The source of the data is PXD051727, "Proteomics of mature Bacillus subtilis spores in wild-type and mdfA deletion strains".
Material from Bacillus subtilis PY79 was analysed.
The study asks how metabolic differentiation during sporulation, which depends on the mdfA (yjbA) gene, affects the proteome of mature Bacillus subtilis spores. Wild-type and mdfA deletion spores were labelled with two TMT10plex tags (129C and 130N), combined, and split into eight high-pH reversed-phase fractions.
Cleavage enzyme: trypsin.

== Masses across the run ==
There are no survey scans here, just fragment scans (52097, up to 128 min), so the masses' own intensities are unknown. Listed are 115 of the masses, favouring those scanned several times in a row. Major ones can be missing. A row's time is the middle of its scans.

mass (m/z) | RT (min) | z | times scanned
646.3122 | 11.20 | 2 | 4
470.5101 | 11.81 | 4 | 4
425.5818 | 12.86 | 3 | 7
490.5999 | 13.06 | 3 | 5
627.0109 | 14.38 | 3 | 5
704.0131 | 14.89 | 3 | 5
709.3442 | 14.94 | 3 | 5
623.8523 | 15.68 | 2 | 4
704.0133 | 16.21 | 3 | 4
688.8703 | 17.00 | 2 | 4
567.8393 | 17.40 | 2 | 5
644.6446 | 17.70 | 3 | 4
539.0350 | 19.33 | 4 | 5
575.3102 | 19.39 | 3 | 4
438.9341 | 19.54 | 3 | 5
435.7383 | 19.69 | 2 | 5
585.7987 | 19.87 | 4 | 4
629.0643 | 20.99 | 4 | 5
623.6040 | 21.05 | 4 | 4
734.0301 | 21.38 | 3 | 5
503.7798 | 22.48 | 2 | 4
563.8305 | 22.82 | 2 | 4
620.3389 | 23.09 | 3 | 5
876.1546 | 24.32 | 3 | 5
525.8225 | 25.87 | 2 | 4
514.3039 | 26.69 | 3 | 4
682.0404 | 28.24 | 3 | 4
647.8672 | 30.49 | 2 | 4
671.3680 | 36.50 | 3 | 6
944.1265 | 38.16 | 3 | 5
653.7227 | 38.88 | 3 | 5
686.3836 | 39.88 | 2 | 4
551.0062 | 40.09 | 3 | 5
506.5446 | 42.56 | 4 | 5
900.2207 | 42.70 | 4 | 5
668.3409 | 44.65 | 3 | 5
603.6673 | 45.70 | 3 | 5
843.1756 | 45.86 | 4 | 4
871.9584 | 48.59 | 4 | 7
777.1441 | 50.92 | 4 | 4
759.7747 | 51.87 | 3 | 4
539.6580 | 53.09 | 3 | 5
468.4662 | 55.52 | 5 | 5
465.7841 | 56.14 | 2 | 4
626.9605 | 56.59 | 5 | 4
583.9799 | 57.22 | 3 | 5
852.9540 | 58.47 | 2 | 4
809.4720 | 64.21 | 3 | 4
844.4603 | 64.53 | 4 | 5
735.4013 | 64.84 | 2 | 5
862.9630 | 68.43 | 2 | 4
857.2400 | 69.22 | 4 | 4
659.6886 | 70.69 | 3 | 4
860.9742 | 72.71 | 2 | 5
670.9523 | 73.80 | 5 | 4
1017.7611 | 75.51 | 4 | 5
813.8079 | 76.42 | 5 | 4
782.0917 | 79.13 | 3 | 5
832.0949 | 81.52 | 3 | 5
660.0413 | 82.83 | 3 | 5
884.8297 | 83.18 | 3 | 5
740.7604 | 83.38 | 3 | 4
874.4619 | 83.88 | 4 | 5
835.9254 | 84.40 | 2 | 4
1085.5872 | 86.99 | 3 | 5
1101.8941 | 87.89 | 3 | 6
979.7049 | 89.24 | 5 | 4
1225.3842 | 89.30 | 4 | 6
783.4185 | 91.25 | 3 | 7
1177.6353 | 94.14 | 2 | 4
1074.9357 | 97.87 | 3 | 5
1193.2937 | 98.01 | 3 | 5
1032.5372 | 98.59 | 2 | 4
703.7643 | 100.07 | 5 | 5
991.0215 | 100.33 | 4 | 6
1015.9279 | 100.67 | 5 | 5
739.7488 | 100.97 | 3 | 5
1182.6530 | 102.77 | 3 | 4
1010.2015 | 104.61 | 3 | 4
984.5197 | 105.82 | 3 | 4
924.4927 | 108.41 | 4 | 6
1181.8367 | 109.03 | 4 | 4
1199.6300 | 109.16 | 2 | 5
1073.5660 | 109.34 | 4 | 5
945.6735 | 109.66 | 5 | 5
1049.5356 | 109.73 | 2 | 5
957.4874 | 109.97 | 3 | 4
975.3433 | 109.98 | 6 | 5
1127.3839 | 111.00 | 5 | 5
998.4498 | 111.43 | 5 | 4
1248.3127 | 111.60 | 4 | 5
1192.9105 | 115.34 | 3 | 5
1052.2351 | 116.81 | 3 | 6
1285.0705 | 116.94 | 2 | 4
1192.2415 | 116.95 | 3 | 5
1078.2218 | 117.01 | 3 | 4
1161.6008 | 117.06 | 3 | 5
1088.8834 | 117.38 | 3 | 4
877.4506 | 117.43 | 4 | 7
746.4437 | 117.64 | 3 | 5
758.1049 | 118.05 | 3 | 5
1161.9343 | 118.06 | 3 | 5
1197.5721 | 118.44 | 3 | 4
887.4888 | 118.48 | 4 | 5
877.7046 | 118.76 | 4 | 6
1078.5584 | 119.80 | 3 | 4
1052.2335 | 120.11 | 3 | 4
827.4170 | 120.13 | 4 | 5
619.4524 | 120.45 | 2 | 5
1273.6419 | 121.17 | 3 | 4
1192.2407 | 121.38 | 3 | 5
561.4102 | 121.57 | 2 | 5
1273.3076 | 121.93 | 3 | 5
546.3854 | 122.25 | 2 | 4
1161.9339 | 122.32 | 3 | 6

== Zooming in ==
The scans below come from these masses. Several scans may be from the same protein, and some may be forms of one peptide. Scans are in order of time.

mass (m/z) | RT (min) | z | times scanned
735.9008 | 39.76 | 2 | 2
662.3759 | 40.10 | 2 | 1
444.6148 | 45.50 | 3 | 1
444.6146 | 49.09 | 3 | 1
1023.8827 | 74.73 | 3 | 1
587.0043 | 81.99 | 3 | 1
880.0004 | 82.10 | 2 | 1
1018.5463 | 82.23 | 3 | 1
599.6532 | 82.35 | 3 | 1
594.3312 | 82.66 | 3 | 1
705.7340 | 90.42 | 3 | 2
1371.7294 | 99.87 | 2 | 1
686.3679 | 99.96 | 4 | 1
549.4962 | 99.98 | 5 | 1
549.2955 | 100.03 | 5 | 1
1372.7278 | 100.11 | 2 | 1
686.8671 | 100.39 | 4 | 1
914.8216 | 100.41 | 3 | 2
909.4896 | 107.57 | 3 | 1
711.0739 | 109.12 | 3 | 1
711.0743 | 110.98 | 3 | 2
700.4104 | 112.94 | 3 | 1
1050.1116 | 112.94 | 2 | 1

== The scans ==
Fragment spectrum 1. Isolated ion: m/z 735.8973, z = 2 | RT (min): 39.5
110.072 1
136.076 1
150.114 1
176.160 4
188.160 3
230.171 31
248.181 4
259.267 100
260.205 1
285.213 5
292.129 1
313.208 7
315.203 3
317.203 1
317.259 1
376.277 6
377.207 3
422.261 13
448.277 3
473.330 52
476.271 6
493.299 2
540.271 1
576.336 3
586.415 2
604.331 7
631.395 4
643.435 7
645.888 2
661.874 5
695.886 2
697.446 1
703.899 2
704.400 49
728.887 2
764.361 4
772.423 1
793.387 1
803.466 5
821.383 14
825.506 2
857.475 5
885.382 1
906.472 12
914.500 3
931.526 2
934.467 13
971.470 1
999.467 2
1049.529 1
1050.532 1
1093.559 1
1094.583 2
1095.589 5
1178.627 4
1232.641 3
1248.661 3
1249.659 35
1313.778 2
Marked peaks:
mz,ion
376.277,y1 +K[TMT6plex]
473.330,y2 +P
586.415,y3 +L
643.435,y4 +G
803.466,y5 +C[Carbamidomethyl]
931.526,y6 +Q
1094.583,y7 +Y
377.207,b1 +[TMT6plex]-M[Oxidation]
540.271,b2 +Y
885.382,b5 +QC[Carbamidomethyl]G
914.500,y6-NH3
476.271,b2-CH4SO
604.331,b3-CH4SO
764.361,b4-CH4SO
821.383,b5-CH4SO
934.467,b6-CH4SO
703.899,precursor-CH4SO 2+
136.076,Imm-Y
230.171,tag ion
Leading candidate: [TMT6plex]-M[Oxidation]YQC[Carbamidomethyl]GLPK[TMT6plex]
Conf.: confident
From: DNA-directed RNA polymerase subunit beta' (rpoC, P37871)

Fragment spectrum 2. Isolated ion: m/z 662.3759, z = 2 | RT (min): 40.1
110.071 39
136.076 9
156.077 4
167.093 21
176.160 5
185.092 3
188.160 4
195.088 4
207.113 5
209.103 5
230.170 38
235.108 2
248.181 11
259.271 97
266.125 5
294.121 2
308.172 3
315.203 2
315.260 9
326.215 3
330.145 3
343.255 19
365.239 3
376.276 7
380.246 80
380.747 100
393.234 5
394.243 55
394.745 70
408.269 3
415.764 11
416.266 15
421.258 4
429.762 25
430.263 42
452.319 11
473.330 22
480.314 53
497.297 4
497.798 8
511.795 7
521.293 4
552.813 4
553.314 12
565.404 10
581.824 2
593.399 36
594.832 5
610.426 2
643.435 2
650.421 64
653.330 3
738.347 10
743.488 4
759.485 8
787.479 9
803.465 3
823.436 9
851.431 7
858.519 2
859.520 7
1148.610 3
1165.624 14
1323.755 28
Compared with scan 1, the neutral mass is about 147.04 Da lighter. Recurring here: that scan's y1, y2, y4 and y5. Shifted by that mass: that scan's b2 to 393.234 (b1 here), b5 to 738.347 (b4 here).
Marked peaks:
mz,ion
376.276,y1 +K[TMT6plex]
473.330,y2 +P
643.435,y4 +GL
803.465,y5 +C[Carbamidomethyl]
393.234,b1 +[TMT6plex]-Y
521.293,b2 +Q
738.347,b4 +C[Carbamidomethyl]G
851.431,b5 +L
365.239,a1
653.330,a3
823.436,a5
1323.755,precursor
136.076,Imm-Y
230.170,tag ion
Leading candidate: [TMT6plex]-YQC[Carbamidomethyl]GLPK[TMT6plex]
Conf.: fairly confident
From: DNA-directed RNA polymerase subunit beta' (rpoC, P37871)

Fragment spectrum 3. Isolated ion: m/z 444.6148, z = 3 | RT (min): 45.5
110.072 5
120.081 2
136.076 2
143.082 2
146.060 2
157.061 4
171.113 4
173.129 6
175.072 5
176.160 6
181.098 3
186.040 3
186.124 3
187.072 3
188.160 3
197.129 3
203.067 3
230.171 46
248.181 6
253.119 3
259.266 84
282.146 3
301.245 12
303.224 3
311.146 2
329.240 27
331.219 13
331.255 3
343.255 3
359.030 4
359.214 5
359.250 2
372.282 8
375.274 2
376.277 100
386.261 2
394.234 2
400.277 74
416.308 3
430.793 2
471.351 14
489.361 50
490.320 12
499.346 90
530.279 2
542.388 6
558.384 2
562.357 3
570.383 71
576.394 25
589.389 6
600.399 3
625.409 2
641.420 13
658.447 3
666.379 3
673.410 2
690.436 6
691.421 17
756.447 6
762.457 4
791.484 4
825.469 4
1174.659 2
Marked peaks:
mz,ion
376.277,y1 +K[TMT6plex]
489.361,y2 +L
576.394,y3 +S
691.421,y4 +N[Deamidated]
762.457,y5 +A
329.240,b1 +[TMT6plex]-V
400.277,b2 +A
499.346,b3 +V
570.383,b4 +A
641.420,b5 +A
756.447,b6 +N[Deamidated]
359.250,y1-NH3
558.384,y3-H2O
673.410,y4-H2O
825.469,b7-H2O
301.245,a1
372.282,a2
471.351,a3
542.388,a4
143.082,internal-AA
171.113,internal-AV
175.072,internal-N[Deamidated]S-CO
187.072,internal-AN[Deamidated]
203.067,internal-N[Deamidated]S
230.171,tag ion
Leading candidate: [TMT6plex]-VAVAAN[Deamidated]SLK[TMT6plex]
Conf.: confident
From: DNA-directed RNA polymerase subunit beta' (rpoC, P37871)

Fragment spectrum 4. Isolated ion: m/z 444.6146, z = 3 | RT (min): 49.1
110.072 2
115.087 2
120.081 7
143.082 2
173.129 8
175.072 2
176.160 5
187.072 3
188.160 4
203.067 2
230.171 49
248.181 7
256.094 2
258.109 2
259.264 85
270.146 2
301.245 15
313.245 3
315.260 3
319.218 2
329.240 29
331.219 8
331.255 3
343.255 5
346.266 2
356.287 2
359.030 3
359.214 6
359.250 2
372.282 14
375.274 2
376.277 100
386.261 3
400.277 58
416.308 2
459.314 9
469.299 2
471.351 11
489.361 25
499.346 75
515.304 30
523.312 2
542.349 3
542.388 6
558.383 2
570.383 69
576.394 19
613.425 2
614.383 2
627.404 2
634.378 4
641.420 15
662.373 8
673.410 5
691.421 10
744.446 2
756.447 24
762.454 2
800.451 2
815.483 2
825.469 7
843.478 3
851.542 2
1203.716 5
The same precursor as scan 3, but 4 min later. Shared peaks include scan 3's b4, b5, b6, y1, y2, y3, y4 and y5.
Marked peaks:
mz,ion
376.277,y1 +K[TMT6plex]
489.361,y2 +L
576.394,y3 +S
691.421,y4 +N[Deamidated]
762.454,y5 +A
329.240,b1 +[TMT6plex]-V
400.277,b2 +A
499.346,b3 +V
570.383,b4 +A
641.420,b5 +A
756.447,b6 +N[Deamidated]
843.478,b7 +S
359.250,y1-NH3
558.383,y3-H2O
673.410,y4-H2O
744.446,y5-H2O
815.483,y6-H2O
825.469,b7-H2O
301.245,a1
372.282,a2
471.351,a3
542.388,a4
613.425,a5
115.087,internal-AA-CO
143.082,internal-AA
175.072,internal-N[Deamidated]S-CO
187.072,internal-AN[Deamidated]
203.067,internal-N[Deamidated]S
258.109,internal-AAN[Deamidated]
230.171,tag ion
Leading candidate: [TMT6plex]-VAVAAN[Deamidated]SLK[TMT6plex]
Conf.: confident
From: DNA-directed RNA polymerase subunit beta' (rpoC, P37871)

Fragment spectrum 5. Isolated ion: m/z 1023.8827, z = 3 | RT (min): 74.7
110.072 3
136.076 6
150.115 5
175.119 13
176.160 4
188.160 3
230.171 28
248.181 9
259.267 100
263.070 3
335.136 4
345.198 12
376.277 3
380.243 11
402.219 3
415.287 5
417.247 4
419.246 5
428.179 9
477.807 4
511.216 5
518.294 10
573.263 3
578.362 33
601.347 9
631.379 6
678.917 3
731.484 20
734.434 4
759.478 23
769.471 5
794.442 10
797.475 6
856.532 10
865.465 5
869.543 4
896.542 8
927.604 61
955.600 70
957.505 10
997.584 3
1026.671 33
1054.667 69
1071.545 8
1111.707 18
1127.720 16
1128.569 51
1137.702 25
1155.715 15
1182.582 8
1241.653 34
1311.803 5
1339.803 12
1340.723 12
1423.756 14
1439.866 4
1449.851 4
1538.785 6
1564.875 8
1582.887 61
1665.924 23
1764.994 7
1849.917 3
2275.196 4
Marked peaks:
mz,ion
175.119,y1 +R
417.247,y3 +LE
518.294,y4 +T
631.379,y5 +L
794.442,y6 +Y
957.505,y7 +Y
1071.545,y8 +N
1128.569,y9 +G
1241.653,y10 +L
1340.723,y11 +V
345.198,b1 +[TMT6plex]-D
402.219,b2 +G
759.478,b3 +K[TMT6plex]
380.243,b3 2+
856.532,b4 +P
955.600,b5 +V
1054.667,b6 +V
1155.715,b7 +T
578.362,b7 2+
1339.803,b9 +PS
734.434,b10 2+ +Q
1582.887,b11 +D
865.465,b12 2+ +M[Oxidation]
1423.756,y12-CH4SO
1538.785,y13-CH4SO
1137.702,b7-H2O
1449.851,b10-H2O
1564.875,b11-H2O
1665.924,b12-CH4SO
1764.994,b13-CH4SO
731.484,a3
927.604,a5
1026.671,a6
1127.720,a7
1311.803,a9
263.070,internal-DM[Oxidation]
335.136,internal-GNY
415.287,internal-GK[TMT6plex]
428.179,internal-PSQD
136.076,Imm-Y
230.171,tag ion
Leading candidate: [TMT6plex]-DGK[TMT6plex]PVVTPSQDM[Oxidation]VLGNYYLTLER
Conf.: confident
From: DNA-directed RNA polymerase subunit beta' (rpoC, P37871)

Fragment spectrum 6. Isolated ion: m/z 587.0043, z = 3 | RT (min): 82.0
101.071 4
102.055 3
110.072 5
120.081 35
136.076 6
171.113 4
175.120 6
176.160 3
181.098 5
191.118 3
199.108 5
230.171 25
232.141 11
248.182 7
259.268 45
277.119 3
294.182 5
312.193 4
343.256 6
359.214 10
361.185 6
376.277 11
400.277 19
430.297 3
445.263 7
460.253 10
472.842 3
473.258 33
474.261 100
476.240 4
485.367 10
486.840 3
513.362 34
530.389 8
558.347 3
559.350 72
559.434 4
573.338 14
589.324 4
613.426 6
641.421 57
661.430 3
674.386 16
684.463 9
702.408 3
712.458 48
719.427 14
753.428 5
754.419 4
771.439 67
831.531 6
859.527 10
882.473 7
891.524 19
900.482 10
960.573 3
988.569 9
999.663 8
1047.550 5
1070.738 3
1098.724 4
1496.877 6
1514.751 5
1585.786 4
Marked peaks:
mz,ion
175.120,y1 +R
232.141,y2 +G
361.185,y3 +E
181.098,y3 2+
460.253,y4 +V
573.338,y5 +L
674.386,y6 +T
771.439,y7 +P
900.482,y8 +E
1047.550,y9 +F
343.256,b1 +[TMT6plex]-L
400.277,b2 +G
513.362,b3 +I
641.421,b4 +Q
712.458,b5 +A
859.527,b6 +F
988.569,b7 +E
753.428,y7-H2O
754.419,y7-NH3
882.473,y8-H2O
485.367,a3
613.426,a4
684.463,a5
831.531,a6
960.573,a7
171.113,internal-GI
199.108,internal-PT
277.119,internal-FE
294.182,internal-PTL-H2O
312.193,internal-PTL
101.071,Imm-Q
102.055,Imm-E
120.081,Imm-F
230.171,tag ion
Leading candidate: [TMT6plex]-LGIQAFEPTLVEGR
Conf.: confident
From: DNA-directed RNA polymerase subunit beta' (rpoC, P37871)

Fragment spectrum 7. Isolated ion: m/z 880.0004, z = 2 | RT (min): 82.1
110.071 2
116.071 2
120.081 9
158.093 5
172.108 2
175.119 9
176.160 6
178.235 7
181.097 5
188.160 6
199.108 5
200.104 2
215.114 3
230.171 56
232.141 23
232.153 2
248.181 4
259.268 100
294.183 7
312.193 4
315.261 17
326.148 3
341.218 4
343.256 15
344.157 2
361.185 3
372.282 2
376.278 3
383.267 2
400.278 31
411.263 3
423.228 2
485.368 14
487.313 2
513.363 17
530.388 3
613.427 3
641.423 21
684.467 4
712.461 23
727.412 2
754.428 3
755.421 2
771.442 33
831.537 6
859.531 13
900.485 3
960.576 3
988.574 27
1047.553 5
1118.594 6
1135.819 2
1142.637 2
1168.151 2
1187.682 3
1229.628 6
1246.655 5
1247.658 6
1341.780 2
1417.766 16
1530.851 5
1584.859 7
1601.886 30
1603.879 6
Same neutral mass as scan 6, at another charge and at about the same time. Recurring here: that scan's b6, b7, y1, y2, y3, y7, y8 and y9.
Marked peaks:
mz,ion
175.119,y1 +R
232.141,y2 +G
361.185,y3 +E
771.442,y7
900.485,y8 +E
1047.553,y9 +F
1118.594,y10 +A
1246.655,y11 +Q
343.256,b1 +[TMT6plex]-L
400.278,b2 +G
513.363,b3 +I
641.423,b4 +Q
712.461,b5 +A
859.531,b6 +F
988.574,b7 +E
158.093,y1-NH3
215.114,y2-NH3
344.157,y3-NH3
1229.628,y11-NH3
315.261,a1
372.282,a2
485.368,a3
613.427,a4
684.467,a5
831.537,a6
960.576,a7
172.108,internal-QA-CO
181.097,internal-PT-H2O
199.108,internal-PT
200.104,internal-QA
294.183,internal-PTL-H2O
312.193,internal-PTL
411.263,internal-PTLV
120.081,Imm-F
230.171,tag ion
1247.658,y11 isotope
Leading candidate: [TMT6plex]-LGIQAFEPTLVEGR
Conf.: confident
From: DNA-directed RNA polymerase subunit beta' (rpoC, P37871)

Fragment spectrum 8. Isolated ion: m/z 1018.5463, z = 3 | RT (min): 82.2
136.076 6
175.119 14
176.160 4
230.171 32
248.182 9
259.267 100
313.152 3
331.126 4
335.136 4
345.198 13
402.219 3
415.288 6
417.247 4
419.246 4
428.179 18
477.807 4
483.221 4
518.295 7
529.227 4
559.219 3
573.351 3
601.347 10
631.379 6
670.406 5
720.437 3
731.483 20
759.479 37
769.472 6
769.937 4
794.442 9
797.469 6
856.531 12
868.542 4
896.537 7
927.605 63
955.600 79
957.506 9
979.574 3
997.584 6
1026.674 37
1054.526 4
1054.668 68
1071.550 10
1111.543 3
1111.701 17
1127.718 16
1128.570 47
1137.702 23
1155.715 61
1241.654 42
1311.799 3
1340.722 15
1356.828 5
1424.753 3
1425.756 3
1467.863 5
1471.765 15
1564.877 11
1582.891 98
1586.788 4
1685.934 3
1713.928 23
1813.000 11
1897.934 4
Compared with scan 5, the neutral mass is about 16.01 Da lighter. Shared peaks include that scan's y4, y5, y6, y7, y8, y9, y10 and y11.
Marked peaks:
mz,ion
175.119,y1 +R
417.247,y3 +LE
518.295,y4 +T
631.379,y5 +L
794.442,y6 +Y
957.506,y7 +Y
1071.550,y8 +N
1128.570,y9 +G
1241.654,y10 +L
1340.722,y11 +V
1471.765,y12 +M
1586.788,y13 +D
345.198,b1 +[TMT6plex]-D
402.219,b2 +G
759.479,b3 +K[TMT6plex]
856.531,b4 +P
955.600,b5 +V
1054.668,b6 +V
1155.715,b7 +T
670.406,b9 2+ +PS
1467.863,b10 +Q
1582.891,b11 +D
1713.928,b12 +M
1813.000,b13 +V
1054.526,y8-NH3
1111.543,y9-NH3
1137.702,b7-H2O
1564.877,b11-H2O
731.483,a3
927.605,a5
1026.674,a6
1127.718,a7
1685.934,a12
313.152,internal-PSQ
331.126,internal-SQD
335.136,internal-GNY
415.288,internal-GK[TMT6plex]
428.179,internal-PSQD
559.219,internal-PSQDM
136.076,Imm-Y
230.171,tag ion
Leading candidate: [TMT6plex]-DGK[TMT6plex]PVVTPSQDMVLGNYYLTLER
Conf.: confident
From: DNA-directed RNA polymerase subunit beta' (rpoC, P37871)

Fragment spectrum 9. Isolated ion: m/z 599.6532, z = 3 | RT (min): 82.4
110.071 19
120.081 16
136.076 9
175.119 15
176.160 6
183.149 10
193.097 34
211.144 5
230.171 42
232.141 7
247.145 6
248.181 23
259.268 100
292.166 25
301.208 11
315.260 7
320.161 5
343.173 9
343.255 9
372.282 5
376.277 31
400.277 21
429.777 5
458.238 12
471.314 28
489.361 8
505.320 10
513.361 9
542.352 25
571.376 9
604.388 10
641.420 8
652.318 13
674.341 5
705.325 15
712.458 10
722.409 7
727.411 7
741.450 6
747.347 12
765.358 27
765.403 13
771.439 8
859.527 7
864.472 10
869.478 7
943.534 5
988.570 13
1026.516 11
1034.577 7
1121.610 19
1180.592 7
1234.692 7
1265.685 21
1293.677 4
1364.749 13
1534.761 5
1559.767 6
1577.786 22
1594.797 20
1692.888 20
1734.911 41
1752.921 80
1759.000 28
Marked peaks:
mz,ion
175.119,y1 +R
232.141,y2 +G
771.439,y7
343.255,b1 +[TMT6plex]-L
400.277,b2 +G
513.361,b3 +I
641.420,b4 +Q
712.458,b5 +A
859.527,b6 +F
1026.516,b7 +E[Cation:Ca]
343.173,y3-H2O
315.260,a1
372.282,a2
120.081,Imm-F
230.171,tag ion
Leading candidate: [TMT6plex]-LGIQAFEPTLVEGR plus a calcium ion in place of two protons (+37.947 Da), site not determined
Conf.: tentative
From: DNA-directed RNA polymerase subunit beta' (rpoC, P37871), if the peptide is right

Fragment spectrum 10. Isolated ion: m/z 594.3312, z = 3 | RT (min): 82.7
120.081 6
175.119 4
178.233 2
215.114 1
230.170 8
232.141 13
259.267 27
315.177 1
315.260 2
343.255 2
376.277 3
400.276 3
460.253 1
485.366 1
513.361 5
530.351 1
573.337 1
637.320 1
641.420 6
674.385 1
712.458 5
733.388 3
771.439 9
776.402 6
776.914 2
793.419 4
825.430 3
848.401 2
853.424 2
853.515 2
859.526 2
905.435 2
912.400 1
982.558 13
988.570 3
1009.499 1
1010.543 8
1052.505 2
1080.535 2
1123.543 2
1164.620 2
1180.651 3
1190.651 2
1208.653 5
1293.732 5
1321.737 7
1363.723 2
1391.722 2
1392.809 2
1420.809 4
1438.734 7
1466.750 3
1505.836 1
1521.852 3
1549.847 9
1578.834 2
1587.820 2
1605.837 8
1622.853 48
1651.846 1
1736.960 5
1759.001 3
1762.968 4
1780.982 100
Against scan 6, this peptide measures about 21.98 Da heavier. The peaks in common include that scan's b5, b6, y1, y2, y4, y5, y6 and y7. Moved by the same mass: that scan's b7 to 1010.543.
Marked peaks:
mz,ion
175.119,y1 +R
232.141,y2 +G
460.253,y4 +VE
573.337,y5 +L
674.385,y6 +T
771.439,y7 +P
1438.734,y13
343.255,b1 +[TMT6plex]-L
400.276,b2 +G
513.361,b3 +I
641.420,b4 +Q
712.458,b5 +A
859.526,b6 +F
1010.543,b7 +E[Cation:Na]
1208.653,b9 +PT
1321.737,b10 +L
1420.809,b11 +V
1549.847,b12 +E
215.114,y2-NH3
905.435,y8-NH3
1052.505,y9-NH3
1123.543,y10-NH3
1190.651,b9-H2O
315.260,a1
485.366,a3
982.558,a7
1180.651,a9
1392.809,a11
1521.852,a12
1780.982,precursor
120.081,Imm-F
230.170,tag ion
Leading candidate: [TMT6plex]-LGIQAFEPTLVEGR and a sodium ion in place of a proton (+21.982 Da), position not fixed by the fragments
Conf.: fairly confident
From: DNA-directed RNA polymerase subunit beta' (rpoC, P37871)

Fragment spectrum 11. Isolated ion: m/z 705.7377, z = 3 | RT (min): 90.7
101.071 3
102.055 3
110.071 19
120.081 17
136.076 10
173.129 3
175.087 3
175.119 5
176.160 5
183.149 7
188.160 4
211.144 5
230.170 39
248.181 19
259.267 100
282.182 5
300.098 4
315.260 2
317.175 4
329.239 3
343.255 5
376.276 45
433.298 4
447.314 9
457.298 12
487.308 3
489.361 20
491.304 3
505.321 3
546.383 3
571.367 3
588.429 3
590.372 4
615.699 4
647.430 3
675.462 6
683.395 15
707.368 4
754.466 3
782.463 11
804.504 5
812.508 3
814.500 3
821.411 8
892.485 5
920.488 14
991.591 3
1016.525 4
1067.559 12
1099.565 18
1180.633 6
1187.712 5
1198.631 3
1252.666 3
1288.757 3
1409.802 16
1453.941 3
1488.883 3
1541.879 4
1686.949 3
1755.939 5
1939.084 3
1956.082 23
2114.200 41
Marked peaks:
mz,ion
376.276,y1 +K[TMT6plex]
489.361,y2 +I
588.429,y3 +V
675.462,y4 +S
804.504,y5 +E
329.239,b1 +[TMT6plex]-V
457.298,b2 +Q
683.395,b4 +PE
782.463,b5 +V
1099.565,b7 +W[Oxidation]D
1198.631,b8 +V
1180.633,b8-H2O
754.466,a5
101.071,Imm-Q
102.055,Imm-E
230.170,tag ion
Leading candidate: [TMT6plex]-VQPEVW[Oxidation]DVLESVIK[TMT6plex]
Conf.: leaning
From: DNA-directed RNA polymerase subunit beta' (rpoC, P37871), if the peptide is right

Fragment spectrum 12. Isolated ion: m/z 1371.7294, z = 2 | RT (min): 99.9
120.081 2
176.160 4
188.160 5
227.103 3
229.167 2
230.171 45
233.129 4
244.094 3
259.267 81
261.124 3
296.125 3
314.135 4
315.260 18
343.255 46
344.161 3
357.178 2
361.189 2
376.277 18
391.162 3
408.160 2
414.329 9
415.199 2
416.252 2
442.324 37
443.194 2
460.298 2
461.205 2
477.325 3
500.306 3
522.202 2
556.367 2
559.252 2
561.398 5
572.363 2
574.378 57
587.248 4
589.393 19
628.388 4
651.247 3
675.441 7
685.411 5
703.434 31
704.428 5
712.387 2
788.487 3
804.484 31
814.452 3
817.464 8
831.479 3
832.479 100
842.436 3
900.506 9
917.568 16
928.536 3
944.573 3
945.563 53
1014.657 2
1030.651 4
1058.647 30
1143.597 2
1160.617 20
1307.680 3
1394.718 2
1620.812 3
Marked peaks:
mz,ion
376.277,y1 +K[TMT6plex]
477.325,y2 +T
574.378,y3 +P
817.464,y5 +NE
343.255,b1 +[TMT6plex]-L
442.324,b2 +V
589.393,b3 +F
703.434,b4 +N
832.479,b5 +E
945.563,b6 +I
1058.647,b7 +L
460.298,y2-NH3
556.367,y3-H2O
685.411,y4-H2O
900.506,y6-CH4SO
1160.617,y8-CH4SO
1307.680,y9-CH4SO
1394.718,y10-CH4SO
1620.812,y12-CH4SO
928.536,b6-NH3
315.260,a1
414.329,a2
561.398,a3
675.441,a4
804.484,a5
917.568,a6
1030.651,a7
227.103,internal-PE
233.129,internal-PY-CO
244.094,internal-NE
261.124,internal-PY
296.125,internal-PES-H2O
314.135,internal-PES
357.178,internal-NEI
361.189,internal-VFN
391.162,internal-FNE
408.160,internal-PYM[Oxidation]
461.205,internal-PESF
522.202,internal-PYM[Oxidation]N
651.247,internal-PYM[Oxidation]NE
120.081,Imm-F
230.171,tag ion
Leading candidate: [TMT6plex]-LVFNEILPESFPYM[Oxidation]NEPTK[TMT6plex]
Conf.: confident
From: DNA-directed RNA polymerase subunit beta' (rpoC, P37871)

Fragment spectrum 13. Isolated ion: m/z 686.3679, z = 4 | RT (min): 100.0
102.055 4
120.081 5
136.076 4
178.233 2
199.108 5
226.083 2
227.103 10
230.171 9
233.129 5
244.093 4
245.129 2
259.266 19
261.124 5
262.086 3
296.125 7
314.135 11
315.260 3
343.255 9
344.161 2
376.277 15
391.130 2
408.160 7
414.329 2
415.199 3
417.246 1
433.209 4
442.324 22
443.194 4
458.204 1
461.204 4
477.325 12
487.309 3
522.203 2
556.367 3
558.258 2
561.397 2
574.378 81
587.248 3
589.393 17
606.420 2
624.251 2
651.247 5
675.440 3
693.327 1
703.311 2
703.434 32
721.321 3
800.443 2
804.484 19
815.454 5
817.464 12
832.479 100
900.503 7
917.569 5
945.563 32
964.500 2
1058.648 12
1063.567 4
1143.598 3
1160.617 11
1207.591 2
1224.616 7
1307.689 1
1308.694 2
Same neutral mass as scan 12, at another charge and at about the same time. The peaks in common include that scan's b4, b5, b6, b7, y1, y2, y3 and y5.
Marked peaks:
mz,ion
376.277,y1 +K[TMT6plex]
477.325,y2 +T
574.378,y3 +P
817.464,y5 +NE
964.500,y6 +M[Oxidation]
1224.616,y8 +PY
343.255,b1 +[TMT6plex]-L
442.324,b2 +V
589.393,b3 +F
703.434,b4 +N
832.479,b5 +E
945.563,b6 +I
1058.648,b7 +L
556.367,y3-H2O
800.443,y5-NH3
900.503,y6-CH4SO
1063.567,y7-CH4SO
1160.617,y8-CH4SO
1207.591,y8-NH3
1307.689,y9-CH4SO
815.454,b5-NH3
315.260,a1
414.329,a2
561.397,a3
675.440,a4
804.484,a5
917.569,a6
199.108,internal-PT
226.083,internal-NE-H2O
227.103,internal-PE
233.129,internal-PY-CO
244.093,internal-NE
245.129,internal-FP
261.124,internal-PY
262.086,internal-M[Oxidation]N
296.125,internal-PES-H2O
314.135,internal-PES
391.130,internal-M[Oxidation]NE
408.160,internal-PYM[Oxidation]
461.204,internal-PESF
522.203,internal-PYM[Oxidation]N
558.258,internal-PESFP
651.247,internal-PYM[Oxidation]NE
721.321,internal-PESFPY
102.055,Imm-E
120.081,Imm-F
136.076,Imm-Y
230.171,tag ion
1308.694,y9-CH4SO isotope
Leading candidate: [TMT6plex]-LVFNEILPESFPYM[Oxidation]NEPTK[TMT6plex]
Conf.: confident
From: DNA-directed RNA polymerase subunit beta' (rpoC, P37871)

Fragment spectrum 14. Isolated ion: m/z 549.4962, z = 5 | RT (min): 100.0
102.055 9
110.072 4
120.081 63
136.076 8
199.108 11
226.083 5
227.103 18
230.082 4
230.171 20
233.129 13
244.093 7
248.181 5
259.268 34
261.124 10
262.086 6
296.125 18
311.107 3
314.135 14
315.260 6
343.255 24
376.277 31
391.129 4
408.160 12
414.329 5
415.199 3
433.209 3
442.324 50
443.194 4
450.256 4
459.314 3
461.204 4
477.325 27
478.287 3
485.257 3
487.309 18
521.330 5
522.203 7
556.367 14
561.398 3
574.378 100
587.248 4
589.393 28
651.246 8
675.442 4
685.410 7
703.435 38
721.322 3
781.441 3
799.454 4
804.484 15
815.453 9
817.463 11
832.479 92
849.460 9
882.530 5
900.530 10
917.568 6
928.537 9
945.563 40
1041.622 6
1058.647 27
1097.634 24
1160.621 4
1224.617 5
Marked peaks:
mz,ion
376.277,y1 +K[TMT6plex]
477.325,y2 +T
574.378,y3 +P
817.463,y5 +NE
1224.617,y8 +PYM[Oxidation]
343.255,b1 +[TMT6plex]-L
442.324,b2 +V
589.393,b3 +F
703.435,b4 +N
832.479,b5 +E
945.563,b6 +I
1058.647,b7 +L
459.314,y2-H2O
556.367,y3-H2O
685.410,y4-H2O
799.454,y5-H2O
1160.621,y8-CH4SO
815.453,b5-NH3
928.537,b6-NH3
1041.622,b7-NH3
315.260,a1
414.329,a2
561.398,a3
675.442,a4
804.484,a5
917.568,a6
199.108,internal-PT
226.083,internal-NE-H2O
227.103,internal-PE
233.129,internal-PY-CO
244.093,internal-NE
261.124,internal-PY
262.086,internal-M[Oxidation]N
296.125,internal-PES-H2O
311.107,internal-YM[Oxidation]
314.135,internal-PES
391.129,internal-M[Oxidation]NE
408.160,internal-PYM[Oxidation]
461.204,internal-PESF
522.203,internal-PYM[Oxidation]N
651.246,internal-PYM[Oxidation]NE
721.322,internal-PESFPY
102.055,Imm-E
120.081,Imm-F
136.076,Imm-Y
230.171,tag ion
Leading candidate: [TMT6plex]-LVFNEILPESFPYM[Oxidation]NEPTK[TMT6plex] picked at isotope +1
Conf.: confident
From: DNA-directed RNA polymerase subunit beta' (rpoC, P37871)

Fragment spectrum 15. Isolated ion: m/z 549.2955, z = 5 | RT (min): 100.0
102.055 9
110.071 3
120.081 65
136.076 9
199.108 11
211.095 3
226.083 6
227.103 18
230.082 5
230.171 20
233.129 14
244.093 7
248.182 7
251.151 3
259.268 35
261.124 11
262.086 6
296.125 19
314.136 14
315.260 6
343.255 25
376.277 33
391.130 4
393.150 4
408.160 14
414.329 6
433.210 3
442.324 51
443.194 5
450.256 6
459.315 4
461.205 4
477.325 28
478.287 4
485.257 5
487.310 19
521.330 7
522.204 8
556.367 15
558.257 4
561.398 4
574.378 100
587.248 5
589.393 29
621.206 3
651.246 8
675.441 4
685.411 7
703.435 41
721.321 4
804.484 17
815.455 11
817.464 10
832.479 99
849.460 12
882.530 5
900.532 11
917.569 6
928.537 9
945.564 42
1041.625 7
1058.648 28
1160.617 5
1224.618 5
Same neutral mass as scan 13, in a different charge state and at about the same time. Shared peaks include scan 13's b5, b6, b7, y1, y2, y3, y5 and y8.
Marked peaks:
mz,ion
376.277,y1 +K[TMT6plex]
477.325,y2 +T
574.378,y3 +P
817.464,y5 +NE
1224.618,y8 +PYM[Oxidation]
343.255,b1 +[TMT6plex]-L
442.324,b2 +V
589.393,b3 +F
703.435,b4 +N
832.479,b5 +E
945.564,b6 +I
1058.648,b7 +L
459.315,y2-H2O
556.367,y3-H2O
685.411,y4-H2O
1160.617,y8-CH4SO
815.455,b5-NH3
928.537,b6-NH3
1041.625,b7-NH3
315.260,a1
414.329,a2
561.398,a3
675.441,a4
804.484,a5
917.569,a6
199.108,internal-PT
226.083,internal-NE-H2O
227.103,internal-PE
233.129,internal-PY-CO
244.093,internal-NE
261.124,internal-PY
262.086,internal-M[Oxidation]N
296.125,internal-PES-H2O
314.136,internal-PES
391.130,internal-M[Oxidation]NE
408.160,internal-PYM[Oxidation]
461.205,internal-PESF
522.204,internal-PYM[Oxidation]N
558.257,internal-PESFP
651.246,internal-PYM[Oxidation]NE
721.321,internal-PESFPY
102.055,Imm-E
120.081,Imm-F
136.076,Imm-Y
230.171,tag ion
Leading candidate: [TMT6plex]-LVFNEILPESFPYM[Oxidation]NEPTK[TMT6plex]
Conf.: confident
From: DNA-directed RNA polymerase subunit beta' (rpoC, P37871)

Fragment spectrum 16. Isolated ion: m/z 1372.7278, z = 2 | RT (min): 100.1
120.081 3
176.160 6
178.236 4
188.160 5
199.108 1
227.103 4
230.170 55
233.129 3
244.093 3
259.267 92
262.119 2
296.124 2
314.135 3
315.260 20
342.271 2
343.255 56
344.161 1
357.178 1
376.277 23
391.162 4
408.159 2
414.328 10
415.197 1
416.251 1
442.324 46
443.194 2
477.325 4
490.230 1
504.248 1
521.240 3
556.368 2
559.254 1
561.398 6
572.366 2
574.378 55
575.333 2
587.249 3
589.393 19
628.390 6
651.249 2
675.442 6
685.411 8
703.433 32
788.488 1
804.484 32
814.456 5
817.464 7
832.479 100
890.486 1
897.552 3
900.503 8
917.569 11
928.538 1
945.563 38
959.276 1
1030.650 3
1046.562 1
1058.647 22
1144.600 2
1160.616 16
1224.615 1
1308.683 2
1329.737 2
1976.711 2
Marked peaks:
mz,ion
376.277,y1 +K[TMT6plex]
477.325,y2 +T
574.378,y3 +P
817.464,y5 +NE
1224.615,y8 +PYM[Oxidation]
343.255,b1 +[TMT6plex]-L
442.324,b2 +V
589.393,b3 +F
703.433,b4 +N
832.479,b5 +E
945.563,b6 +I
1058.647,b7 +L
556.368,y3-H2O
685.411,y4-H2O
900.503,y6-CH4SO
1160.616,y8-CH4SO
928.538,b6-NH3
315.260,a1
414.328,a2
561.398,a3
675.442,a4
804.484,a5
917.569,a6
1030.650,a7
199.108,internal-PT
227.103,internal-PE
244.093,internal-NE
262.119,internal-FN
296.124,internal-PES-H2O
314.135,internal-PES
357.178,internal-NEI
391.162,internal-FNE
408.159,internal-PYM[Oxidation]
490.230,internal-VFNE
504.248,internal-FNEI
651.249,internal-PYM[Oxidation]NE
120.081,Imm-F
230.170,tag ion
Leading candidate: [TMT6plex]-LVFNEILPESFPYM[Oxidation]NEPTK[TMT6plex] picked at isotope +2
Conf.: confident
From: DNA-directed RNA polymerase subunit beta' (rpoC, P37871)

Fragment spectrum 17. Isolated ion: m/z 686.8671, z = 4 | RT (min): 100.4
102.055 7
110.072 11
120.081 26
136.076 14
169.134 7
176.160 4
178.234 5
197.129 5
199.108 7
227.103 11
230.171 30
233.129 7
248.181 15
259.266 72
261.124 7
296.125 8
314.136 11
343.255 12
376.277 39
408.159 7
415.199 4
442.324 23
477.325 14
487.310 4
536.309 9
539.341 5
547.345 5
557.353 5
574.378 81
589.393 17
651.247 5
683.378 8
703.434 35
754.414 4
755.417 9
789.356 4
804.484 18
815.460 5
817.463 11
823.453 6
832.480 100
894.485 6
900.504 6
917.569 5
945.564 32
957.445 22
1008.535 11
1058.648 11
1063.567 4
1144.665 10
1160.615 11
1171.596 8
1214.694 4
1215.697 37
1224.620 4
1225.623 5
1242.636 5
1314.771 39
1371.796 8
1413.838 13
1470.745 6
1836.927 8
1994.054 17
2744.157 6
Marked peaks:
mz,ion
376.277,y1 +K[TMT6plex]
477.325,y2 +T
574.378,y3 +P
817.463,y5 +NE
1224.620,y8 +PYM[Oxidation]
343.255,b1 +[TMT6plex]-L
442.324,b2 +V
589.393,b3 +F
703.434,b4 +N
832.480,b5 +E
945.564,b6 +I
1058.648,b7 +L
557.353,y3-NH3
900.504,y6-CH4SO
1063.567,y7-CH4SO
1160.615,y8-CH4SO
815.460,b5-NH3
804.484,a5
917.569,a6
199.108,internal-PT
227.103,internal-PE
233.129,internal-PY-CO
261.124,internal-PY
296.125,internal-PES-H2O
314.136,internal-PES
408.159,internal-PYM[Oxidation]
651.247,internal-PYM[Oxidation]NE
102.055,Imm-E
120.081,Imm-F
136.076,Imm-Y
230.171,tag ion
1225.623,y8 isotope
Leading candidate: [TMT6plex]-LVFNEILPESFPYM[Oxidation]NEPTK[TMT6plex] picked at isotope +2
Conf.: confident
From: DNA-directed RNA polymerase subunit beta' (rpoC, P37871)

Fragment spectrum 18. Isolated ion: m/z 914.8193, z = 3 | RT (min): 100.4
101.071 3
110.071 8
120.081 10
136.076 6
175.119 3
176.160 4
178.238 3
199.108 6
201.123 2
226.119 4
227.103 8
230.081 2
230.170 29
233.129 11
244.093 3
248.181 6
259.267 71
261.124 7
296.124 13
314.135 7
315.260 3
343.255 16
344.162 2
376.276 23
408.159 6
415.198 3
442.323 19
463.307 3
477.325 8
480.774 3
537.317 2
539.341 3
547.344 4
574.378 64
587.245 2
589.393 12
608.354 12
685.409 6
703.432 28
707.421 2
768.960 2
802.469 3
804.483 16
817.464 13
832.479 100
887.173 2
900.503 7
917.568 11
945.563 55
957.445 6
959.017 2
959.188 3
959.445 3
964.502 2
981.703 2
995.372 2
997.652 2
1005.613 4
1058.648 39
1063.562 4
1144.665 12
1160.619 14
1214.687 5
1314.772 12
The same neutral mass as scan 15, in a different charge state and at about the same time. Recurring here: scan 15's b4, b5, b6, b7, y1, y2, y3 and y5.
Marked peaks:
mz,ion
376.276,y1 +K[TMT6plex]
477.325,y2 +T
574.378,y3 +P
817.464,y5 +NE
964.502,y6 +M[Oxidation]
343.255,b1 +[TMT6plex]-L
442.323,b2 +V
589.393,b3 +F
703.432,b4 +N
832.479,b5 +E
945.563,b6 +I
1058.648,b7 +L
685.409,y4-H2O
900.503,y6-CH4SO
1063.562,y7-CH4SO
1160.619,y8-CH4SO
315.260,a1
804.483,a5
917.568,a6
199.108,internal-PT
227.103,internal-PE
233.129,internal-PY-CO
244.093,internal-NE
261.124,internal-PY
296.124,internal-PES-H2O
314.135,internal-PES
408.159,internal-PYM[Oxidation]
120.081,Imm-F
136.076,Imm-Y
230.170,tag ion
Leading candidate: [TMT6plex]-LVFNEILPESFPYM[Oxidation]NEPTK[TMT6plex]
Conf.: confident
From: DNA-directed RNA polymerase subunit beta' (rpoC, P37871)

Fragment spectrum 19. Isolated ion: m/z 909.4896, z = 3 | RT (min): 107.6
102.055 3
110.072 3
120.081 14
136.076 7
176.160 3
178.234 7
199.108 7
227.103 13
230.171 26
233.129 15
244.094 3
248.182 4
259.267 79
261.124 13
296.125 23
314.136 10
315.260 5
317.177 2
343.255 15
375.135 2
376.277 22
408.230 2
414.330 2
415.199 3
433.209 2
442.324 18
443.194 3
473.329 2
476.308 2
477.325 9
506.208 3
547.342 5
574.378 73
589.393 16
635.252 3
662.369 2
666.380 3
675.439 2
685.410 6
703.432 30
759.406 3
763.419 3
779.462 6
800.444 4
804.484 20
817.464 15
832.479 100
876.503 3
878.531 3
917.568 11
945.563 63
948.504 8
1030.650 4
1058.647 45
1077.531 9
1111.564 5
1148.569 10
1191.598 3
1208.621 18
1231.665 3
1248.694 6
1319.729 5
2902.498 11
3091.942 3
Against scan 18, this peptide measures about 15.99 Da lighter. Recurring here: that scan's b4, b5, b6, b7, y1, y2, y3 and y5. Moved by the same mass: scan 18's y6 to 948.504.
Marked peaks:
mz,ion
376.277,y1 +K[TMT6plex]
477.325,y2 +T
574.378,y3 +P
817.464,y5 +NE
948.504,y6 +M
1111.564,y7 +Y
1208.621,y8 +P
343.255,b1 +[TMT6plex]-L
442.324,b2 +V
589.393,b3 +F
703.432,b4 +N
832.479,b5 +E
945.563,b6 +I
1058.647,b7 +L
685.410,y4-H2O
800.444,y5-NH3
1191.598,y8-NH3
315.260,a1
414.330,a2
675.439,a4
804.484,a5
917.568,a6
1030.650,a7
199.108,internal-PT
227.103,internal-PE
233.129,internal-PY-CO
244.094,internal-NE
261.124,internal-PY
296.125,internal-PES-H2O
314.136,internal-PES
375.135,internal-MNE
506.208,internal-PYMN
635.252,internal-PYMNE
102.055,Imm-E
120.081,Imm-F
136.076,Imm-Y
230.171,tag ion
Leading candidate: [TMT6plex]-LVFNEILPESFPYMNEPTK[TMT6plex]
Conf.: confident
From: DNA-directed RNA polymerase subunit beta' (rpoC, P37871)

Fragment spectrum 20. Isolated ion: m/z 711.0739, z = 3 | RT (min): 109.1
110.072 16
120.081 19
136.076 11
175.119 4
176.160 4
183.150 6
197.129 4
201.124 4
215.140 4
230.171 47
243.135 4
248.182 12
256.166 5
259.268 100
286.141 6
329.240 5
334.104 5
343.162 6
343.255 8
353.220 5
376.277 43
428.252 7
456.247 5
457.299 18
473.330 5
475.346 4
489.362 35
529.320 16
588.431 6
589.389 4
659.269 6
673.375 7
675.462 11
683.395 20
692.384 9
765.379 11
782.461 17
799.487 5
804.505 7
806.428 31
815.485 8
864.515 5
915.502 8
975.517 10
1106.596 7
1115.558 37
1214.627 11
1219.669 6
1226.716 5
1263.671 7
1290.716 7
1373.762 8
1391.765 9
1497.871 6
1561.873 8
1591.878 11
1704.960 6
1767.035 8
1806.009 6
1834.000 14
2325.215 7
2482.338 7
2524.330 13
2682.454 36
Marked peaks:
mz,ion
376.277,y1 +K[TMT6plex]
489.362,y2 +I
588.431,y3 +V
675.462,y4 +S
804.505,y5 +E
329.240,b1 +[TMT6plex]-V
457.299,b2 +Q
683.395,b4 +PE
782.461,b5 +V
1115.558,b7 +W[Dioxidation]D
1214.627,b8 +V
659.269,internal-PEVW[Dioxidation]D
230.171,tag ion
Leading candidate: [TMT6plex]-VQPEVW[Dioxidation]DVLESVIK[TMT6plex]
Conf.: fairly confident
From: DNA-directed RNA polymerase subunit beta' (rpoC, P37871)

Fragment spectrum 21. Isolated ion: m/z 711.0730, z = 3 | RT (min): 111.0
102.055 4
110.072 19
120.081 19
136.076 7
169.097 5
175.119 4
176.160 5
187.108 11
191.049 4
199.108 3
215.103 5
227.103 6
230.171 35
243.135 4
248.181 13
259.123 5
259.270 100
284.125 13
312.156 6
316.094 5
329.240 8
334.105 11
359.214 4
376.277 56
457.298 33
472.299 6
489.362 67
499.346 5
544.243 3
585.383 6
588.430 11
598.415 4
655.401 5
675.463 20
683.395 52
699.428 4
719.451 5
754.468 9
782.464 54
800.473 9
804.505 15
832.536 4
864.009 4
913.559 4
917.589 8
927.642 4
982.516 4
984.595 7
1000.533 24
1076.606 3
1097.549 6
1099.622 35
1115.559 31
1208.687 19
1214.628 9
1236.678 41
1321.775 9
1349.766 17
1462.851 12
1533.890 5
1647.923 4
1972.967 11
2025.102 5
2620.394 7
Same precursor as scan 20, but 2 min later. The peaks in common include scan 20's b5, b7, b8, y1, y2, y3, y4 and y5.
Marked peaks:
mz,ion
376.277,y1 +K[TMT6plex]
489.362,y2 +I
588.430,y3 +V
675.463,y4 +S
804.505,y5 +E
917.589,y6 +L
1349.766,y9 +W[Dioxidation]DV
329.240,b1 +[TMT6plex]-V
457.298,b2 +Q
683.395,b4 +PE
782.464,b5 +V
1000.533,b6 +W[Dioxidation]
1115.559,b7 +D
1214.628,b8 +V
982.516,b6-H2O
1097.549,b7-H2O
655.401,a4
754.468,a5
169.097,internal-SV-H2O
187.108,internal-SV
199.108,internal-PE-CO
215.103,internal-DV
227.103,internal-PE
243.135,internal-LE
334.105,internal-W[Dioxidation]D
544.243,internal-PEVW[Dioxidation]
102.055,Imm-E
230.171,tag ion
Leading candidate: [TMT6plex]-VQPEVW[Dioxidation]DVLESVIK[TMT6plex]
Conf.: fairly confident
From: DNA-directed RNA polymerase subunit beta' (rpoC, P37871)

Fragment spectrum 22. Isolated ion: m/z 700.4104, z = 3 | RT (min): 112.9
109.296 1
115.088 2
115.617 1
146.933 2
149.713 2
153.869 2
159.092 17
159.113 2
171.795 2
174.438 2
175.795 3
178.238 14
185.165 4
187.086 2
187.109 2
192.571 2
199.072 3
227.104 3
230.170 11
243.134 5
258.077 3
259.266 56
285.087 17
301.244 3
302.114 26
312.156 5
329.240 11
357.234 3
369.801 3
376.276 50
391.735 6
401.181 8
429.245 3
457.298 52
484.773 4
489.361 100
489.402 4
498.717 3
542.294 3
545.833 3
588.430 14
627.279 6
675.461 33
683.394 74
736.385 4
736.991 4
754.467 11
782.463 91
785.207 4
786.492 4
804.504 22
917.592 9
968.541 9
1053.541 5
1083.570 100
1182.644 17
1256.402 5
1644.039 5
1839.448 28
Against scan 21, this peptide measures about 31.99 Da lighter. Recurring here: that scan's b4, b5, y1, y2, y3, y4, y5 and y6. Shifted by that mass: scan 21's b6 to 968.541, b7 to 1083.570, b8 to 1182.644.
Marked peaks:
mz,ion
376.276,y1 +K[TMT6plex]
489.361,y2 +I
588.430,y3 +V
675.461,y4 +S
804.504,y5 +E
917.592,y6 +L
329.240,b1 +[TMT6plex]-V
457.298,b2 +Q
683.394,b4 +PE
782.463,b5 +V
968.541,b6 +W
1083.570,b7 +D
1182.644,b8 +V
786.492,y5-H2O
301.244,a1
754.467,a5
159.113,internal-SV-CO
187.109,internal-SV
227.104,internal-PE
243.134,internal-LE
302.114,internal-WD
401.181,internal-VWD
627.279,internal-PEVWD
159.092,Imm-W
230.170,tag ion
Leading candidate: [TMT6plex]-VQPEVWDVLESVIK[TMT6plex]
Conf.: confident
From: DNA-directed RNA polymerase subunit beta' (rpoC, P37871)

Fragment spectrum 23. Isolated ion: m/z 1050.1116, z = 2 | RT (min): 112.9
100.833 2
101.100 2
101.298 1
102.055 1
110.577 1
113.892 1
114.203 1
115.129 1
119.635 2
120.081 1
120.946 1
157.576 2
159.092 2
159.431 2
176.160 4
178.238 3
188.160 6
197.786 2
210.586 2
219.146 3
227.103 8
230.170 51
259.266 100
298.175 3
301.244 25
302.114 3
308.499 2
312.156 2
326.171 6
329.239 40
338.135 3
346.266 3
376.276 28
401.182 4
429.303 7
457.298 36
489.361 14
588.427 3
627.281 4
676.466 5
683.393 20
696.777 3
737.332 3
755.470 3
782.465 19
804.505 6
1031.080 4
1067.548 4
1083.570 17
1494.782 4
The same neutral mass as scan 22, at another charge and at about the same time. The peaks in common include that scan's b2, b4, b5, b7, y1, y2, y3 and y5.
Marked peaks:
mz,ion
376.276,y1 +K[TMT6plex]
489.361,y2 +I
588.427,y3 +V
804.505,y5 +ES
329.239,b1 +[TMT6plex]-V
457.298,b2 +Q
683.393,b4 +PE
782.465,b5 +V
1083.570,b7 +WD
1494.782,b11-NH3
301.244,a1
429.303,a2
227.103,internal-PE
302.114,internal-WD
326.171,internal-PEV
401.182,internal-VWD
627.281,internal-PEVWD
102.055,Imm-E
159.092,Imm-W
230.170,tag ion
Leading candidate: [TMT6plex]-VQPEVWDVLESVIK[TMT6plex]
Conf.: confident
From: DNA-directed RNA polymerase subunit beta' (rpoC, P37871)

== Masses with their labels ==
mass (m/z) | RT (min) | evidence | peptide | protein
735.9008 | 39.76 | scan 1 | [TMT6plex]-M[Oxidation]YQC[Carbamidomethyl]GLPK[TMT6plex] | rpoC
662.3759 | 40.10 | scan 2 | [TMT6plex]-YQC[Carbamidomethyl]GLPK[TMT6plex] | rpoC
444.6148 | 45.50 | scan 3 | [TMT6plex]-VAVAAN[Deamidated]SLK[TMT6plex] | rpoC
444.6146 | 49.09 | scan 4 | [TMT6plex]-VAVAAN[Deamidated]SLK[TMT6plex] | rpoC
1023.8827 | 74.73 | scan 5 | [TMT6plex]-DGK[TMT6plex]PVVTPSQDM[Oxidation]VLGNYYLTLER | rpoC
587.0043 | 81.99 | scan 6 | [TMT6plex]-LGIQAFEPTLVEGR | rpoC
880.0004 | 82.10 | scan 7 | [TMT6plex]-LGIQAFEPTLVEGR | rpoC
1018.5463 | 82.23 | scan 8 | [TMT6plex]-DGK[TMT6plex]PVVTPSQDMVLGNYYLTLER | rpoC
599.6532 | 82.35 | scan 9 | [TMT6plex]-LGIQAFEPTLVEGR + a calcium ion in place of two protons (+37.947 Da) (site open) (only a guess) | rpoC, if the peptide is right
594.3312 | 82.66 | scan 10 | [TMT6plex]-LGIQAFEPTLVEGR with a sodium ion in place of a proton (+21.982 Da); the site is not settled | rpoC
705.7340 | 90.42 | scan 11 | [TMT6plex]-VQPEVW[Oxidation]DVLESVIK[TMT6plex] (uncertain) | rpoC, if the peptide is right
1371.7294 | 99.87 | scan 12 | [TMT6plex]-LVFNEILPESFPYM[Oxidation]NEPTK[TMT6plex] | rpoC
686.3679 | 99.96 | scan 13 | [TMT6plex]-LVFNEILPESFPYM[Oxidation]NEPTK[TMT6plex] | rpoC
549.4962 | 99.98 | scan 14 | [TMT6plex]-LVFNEILPESFPYM[Oxidation]NEPTK[TMT6plex] picked at isotope +1 | rpoC
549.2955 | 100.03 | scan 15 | [TMT6plex]-LVFNEILPESFPYM[Oxidation]NEPTK[TMT6plex] | rpoC
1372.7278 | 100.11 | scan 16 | [TMT6plex]-LVFNEILPESFPYM[Oxidation]NEPTK[TMT6plex] picked at isotope +2 | rpoC
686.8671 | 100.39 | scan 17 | [TMT6plex]-LVFNEILPESFPYM[Oxidation]NEPTK[TMT6plex] picked at isotope +2 | rpoC
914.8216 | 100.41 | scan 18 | [TMT6plex]-LVFNEILPESFPYM[Oxidation]NEPTK[TMT6plex] | rpoC
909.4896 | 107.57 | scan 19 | [TMT6plex]-LVFNEILPESFPYMNEPTK[TMT6plex] | rpoC
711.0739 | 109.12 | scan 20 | [TMT6plex]-VQPEVW[Dioxidation]DVLESVIK[TMT6plex] | rpoC
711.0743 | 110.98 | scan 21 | [TMT6plex]-VQPEVW[Dioxidation]DVLESVIK[TMT6plex] | rpoC
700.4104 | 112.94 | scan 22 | [TMT6plex]-VQPEVWDVLESVIK[TMT6plex] | rpoC
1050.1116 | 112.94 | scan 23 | [TMT6plex]-VQPEVWDVLESVIK[TMT6plex] | rpoC

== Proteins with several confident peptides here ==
- Scans 1, 2, 3, 4, 5, 6, 7, 8, 10, 12, 13, 14, 15, 16, 17, 18, 19, 20, 21, 22 and 23: 7 peptides of DNA-directed RNA polymerase subunit beta' (rpoC, P37871). These scans cover residues 352-359, 393-406, 421-434, 484-506, 537-545 and 565-583 of its 1199 residues. Scans 9 and 11 may belong here too.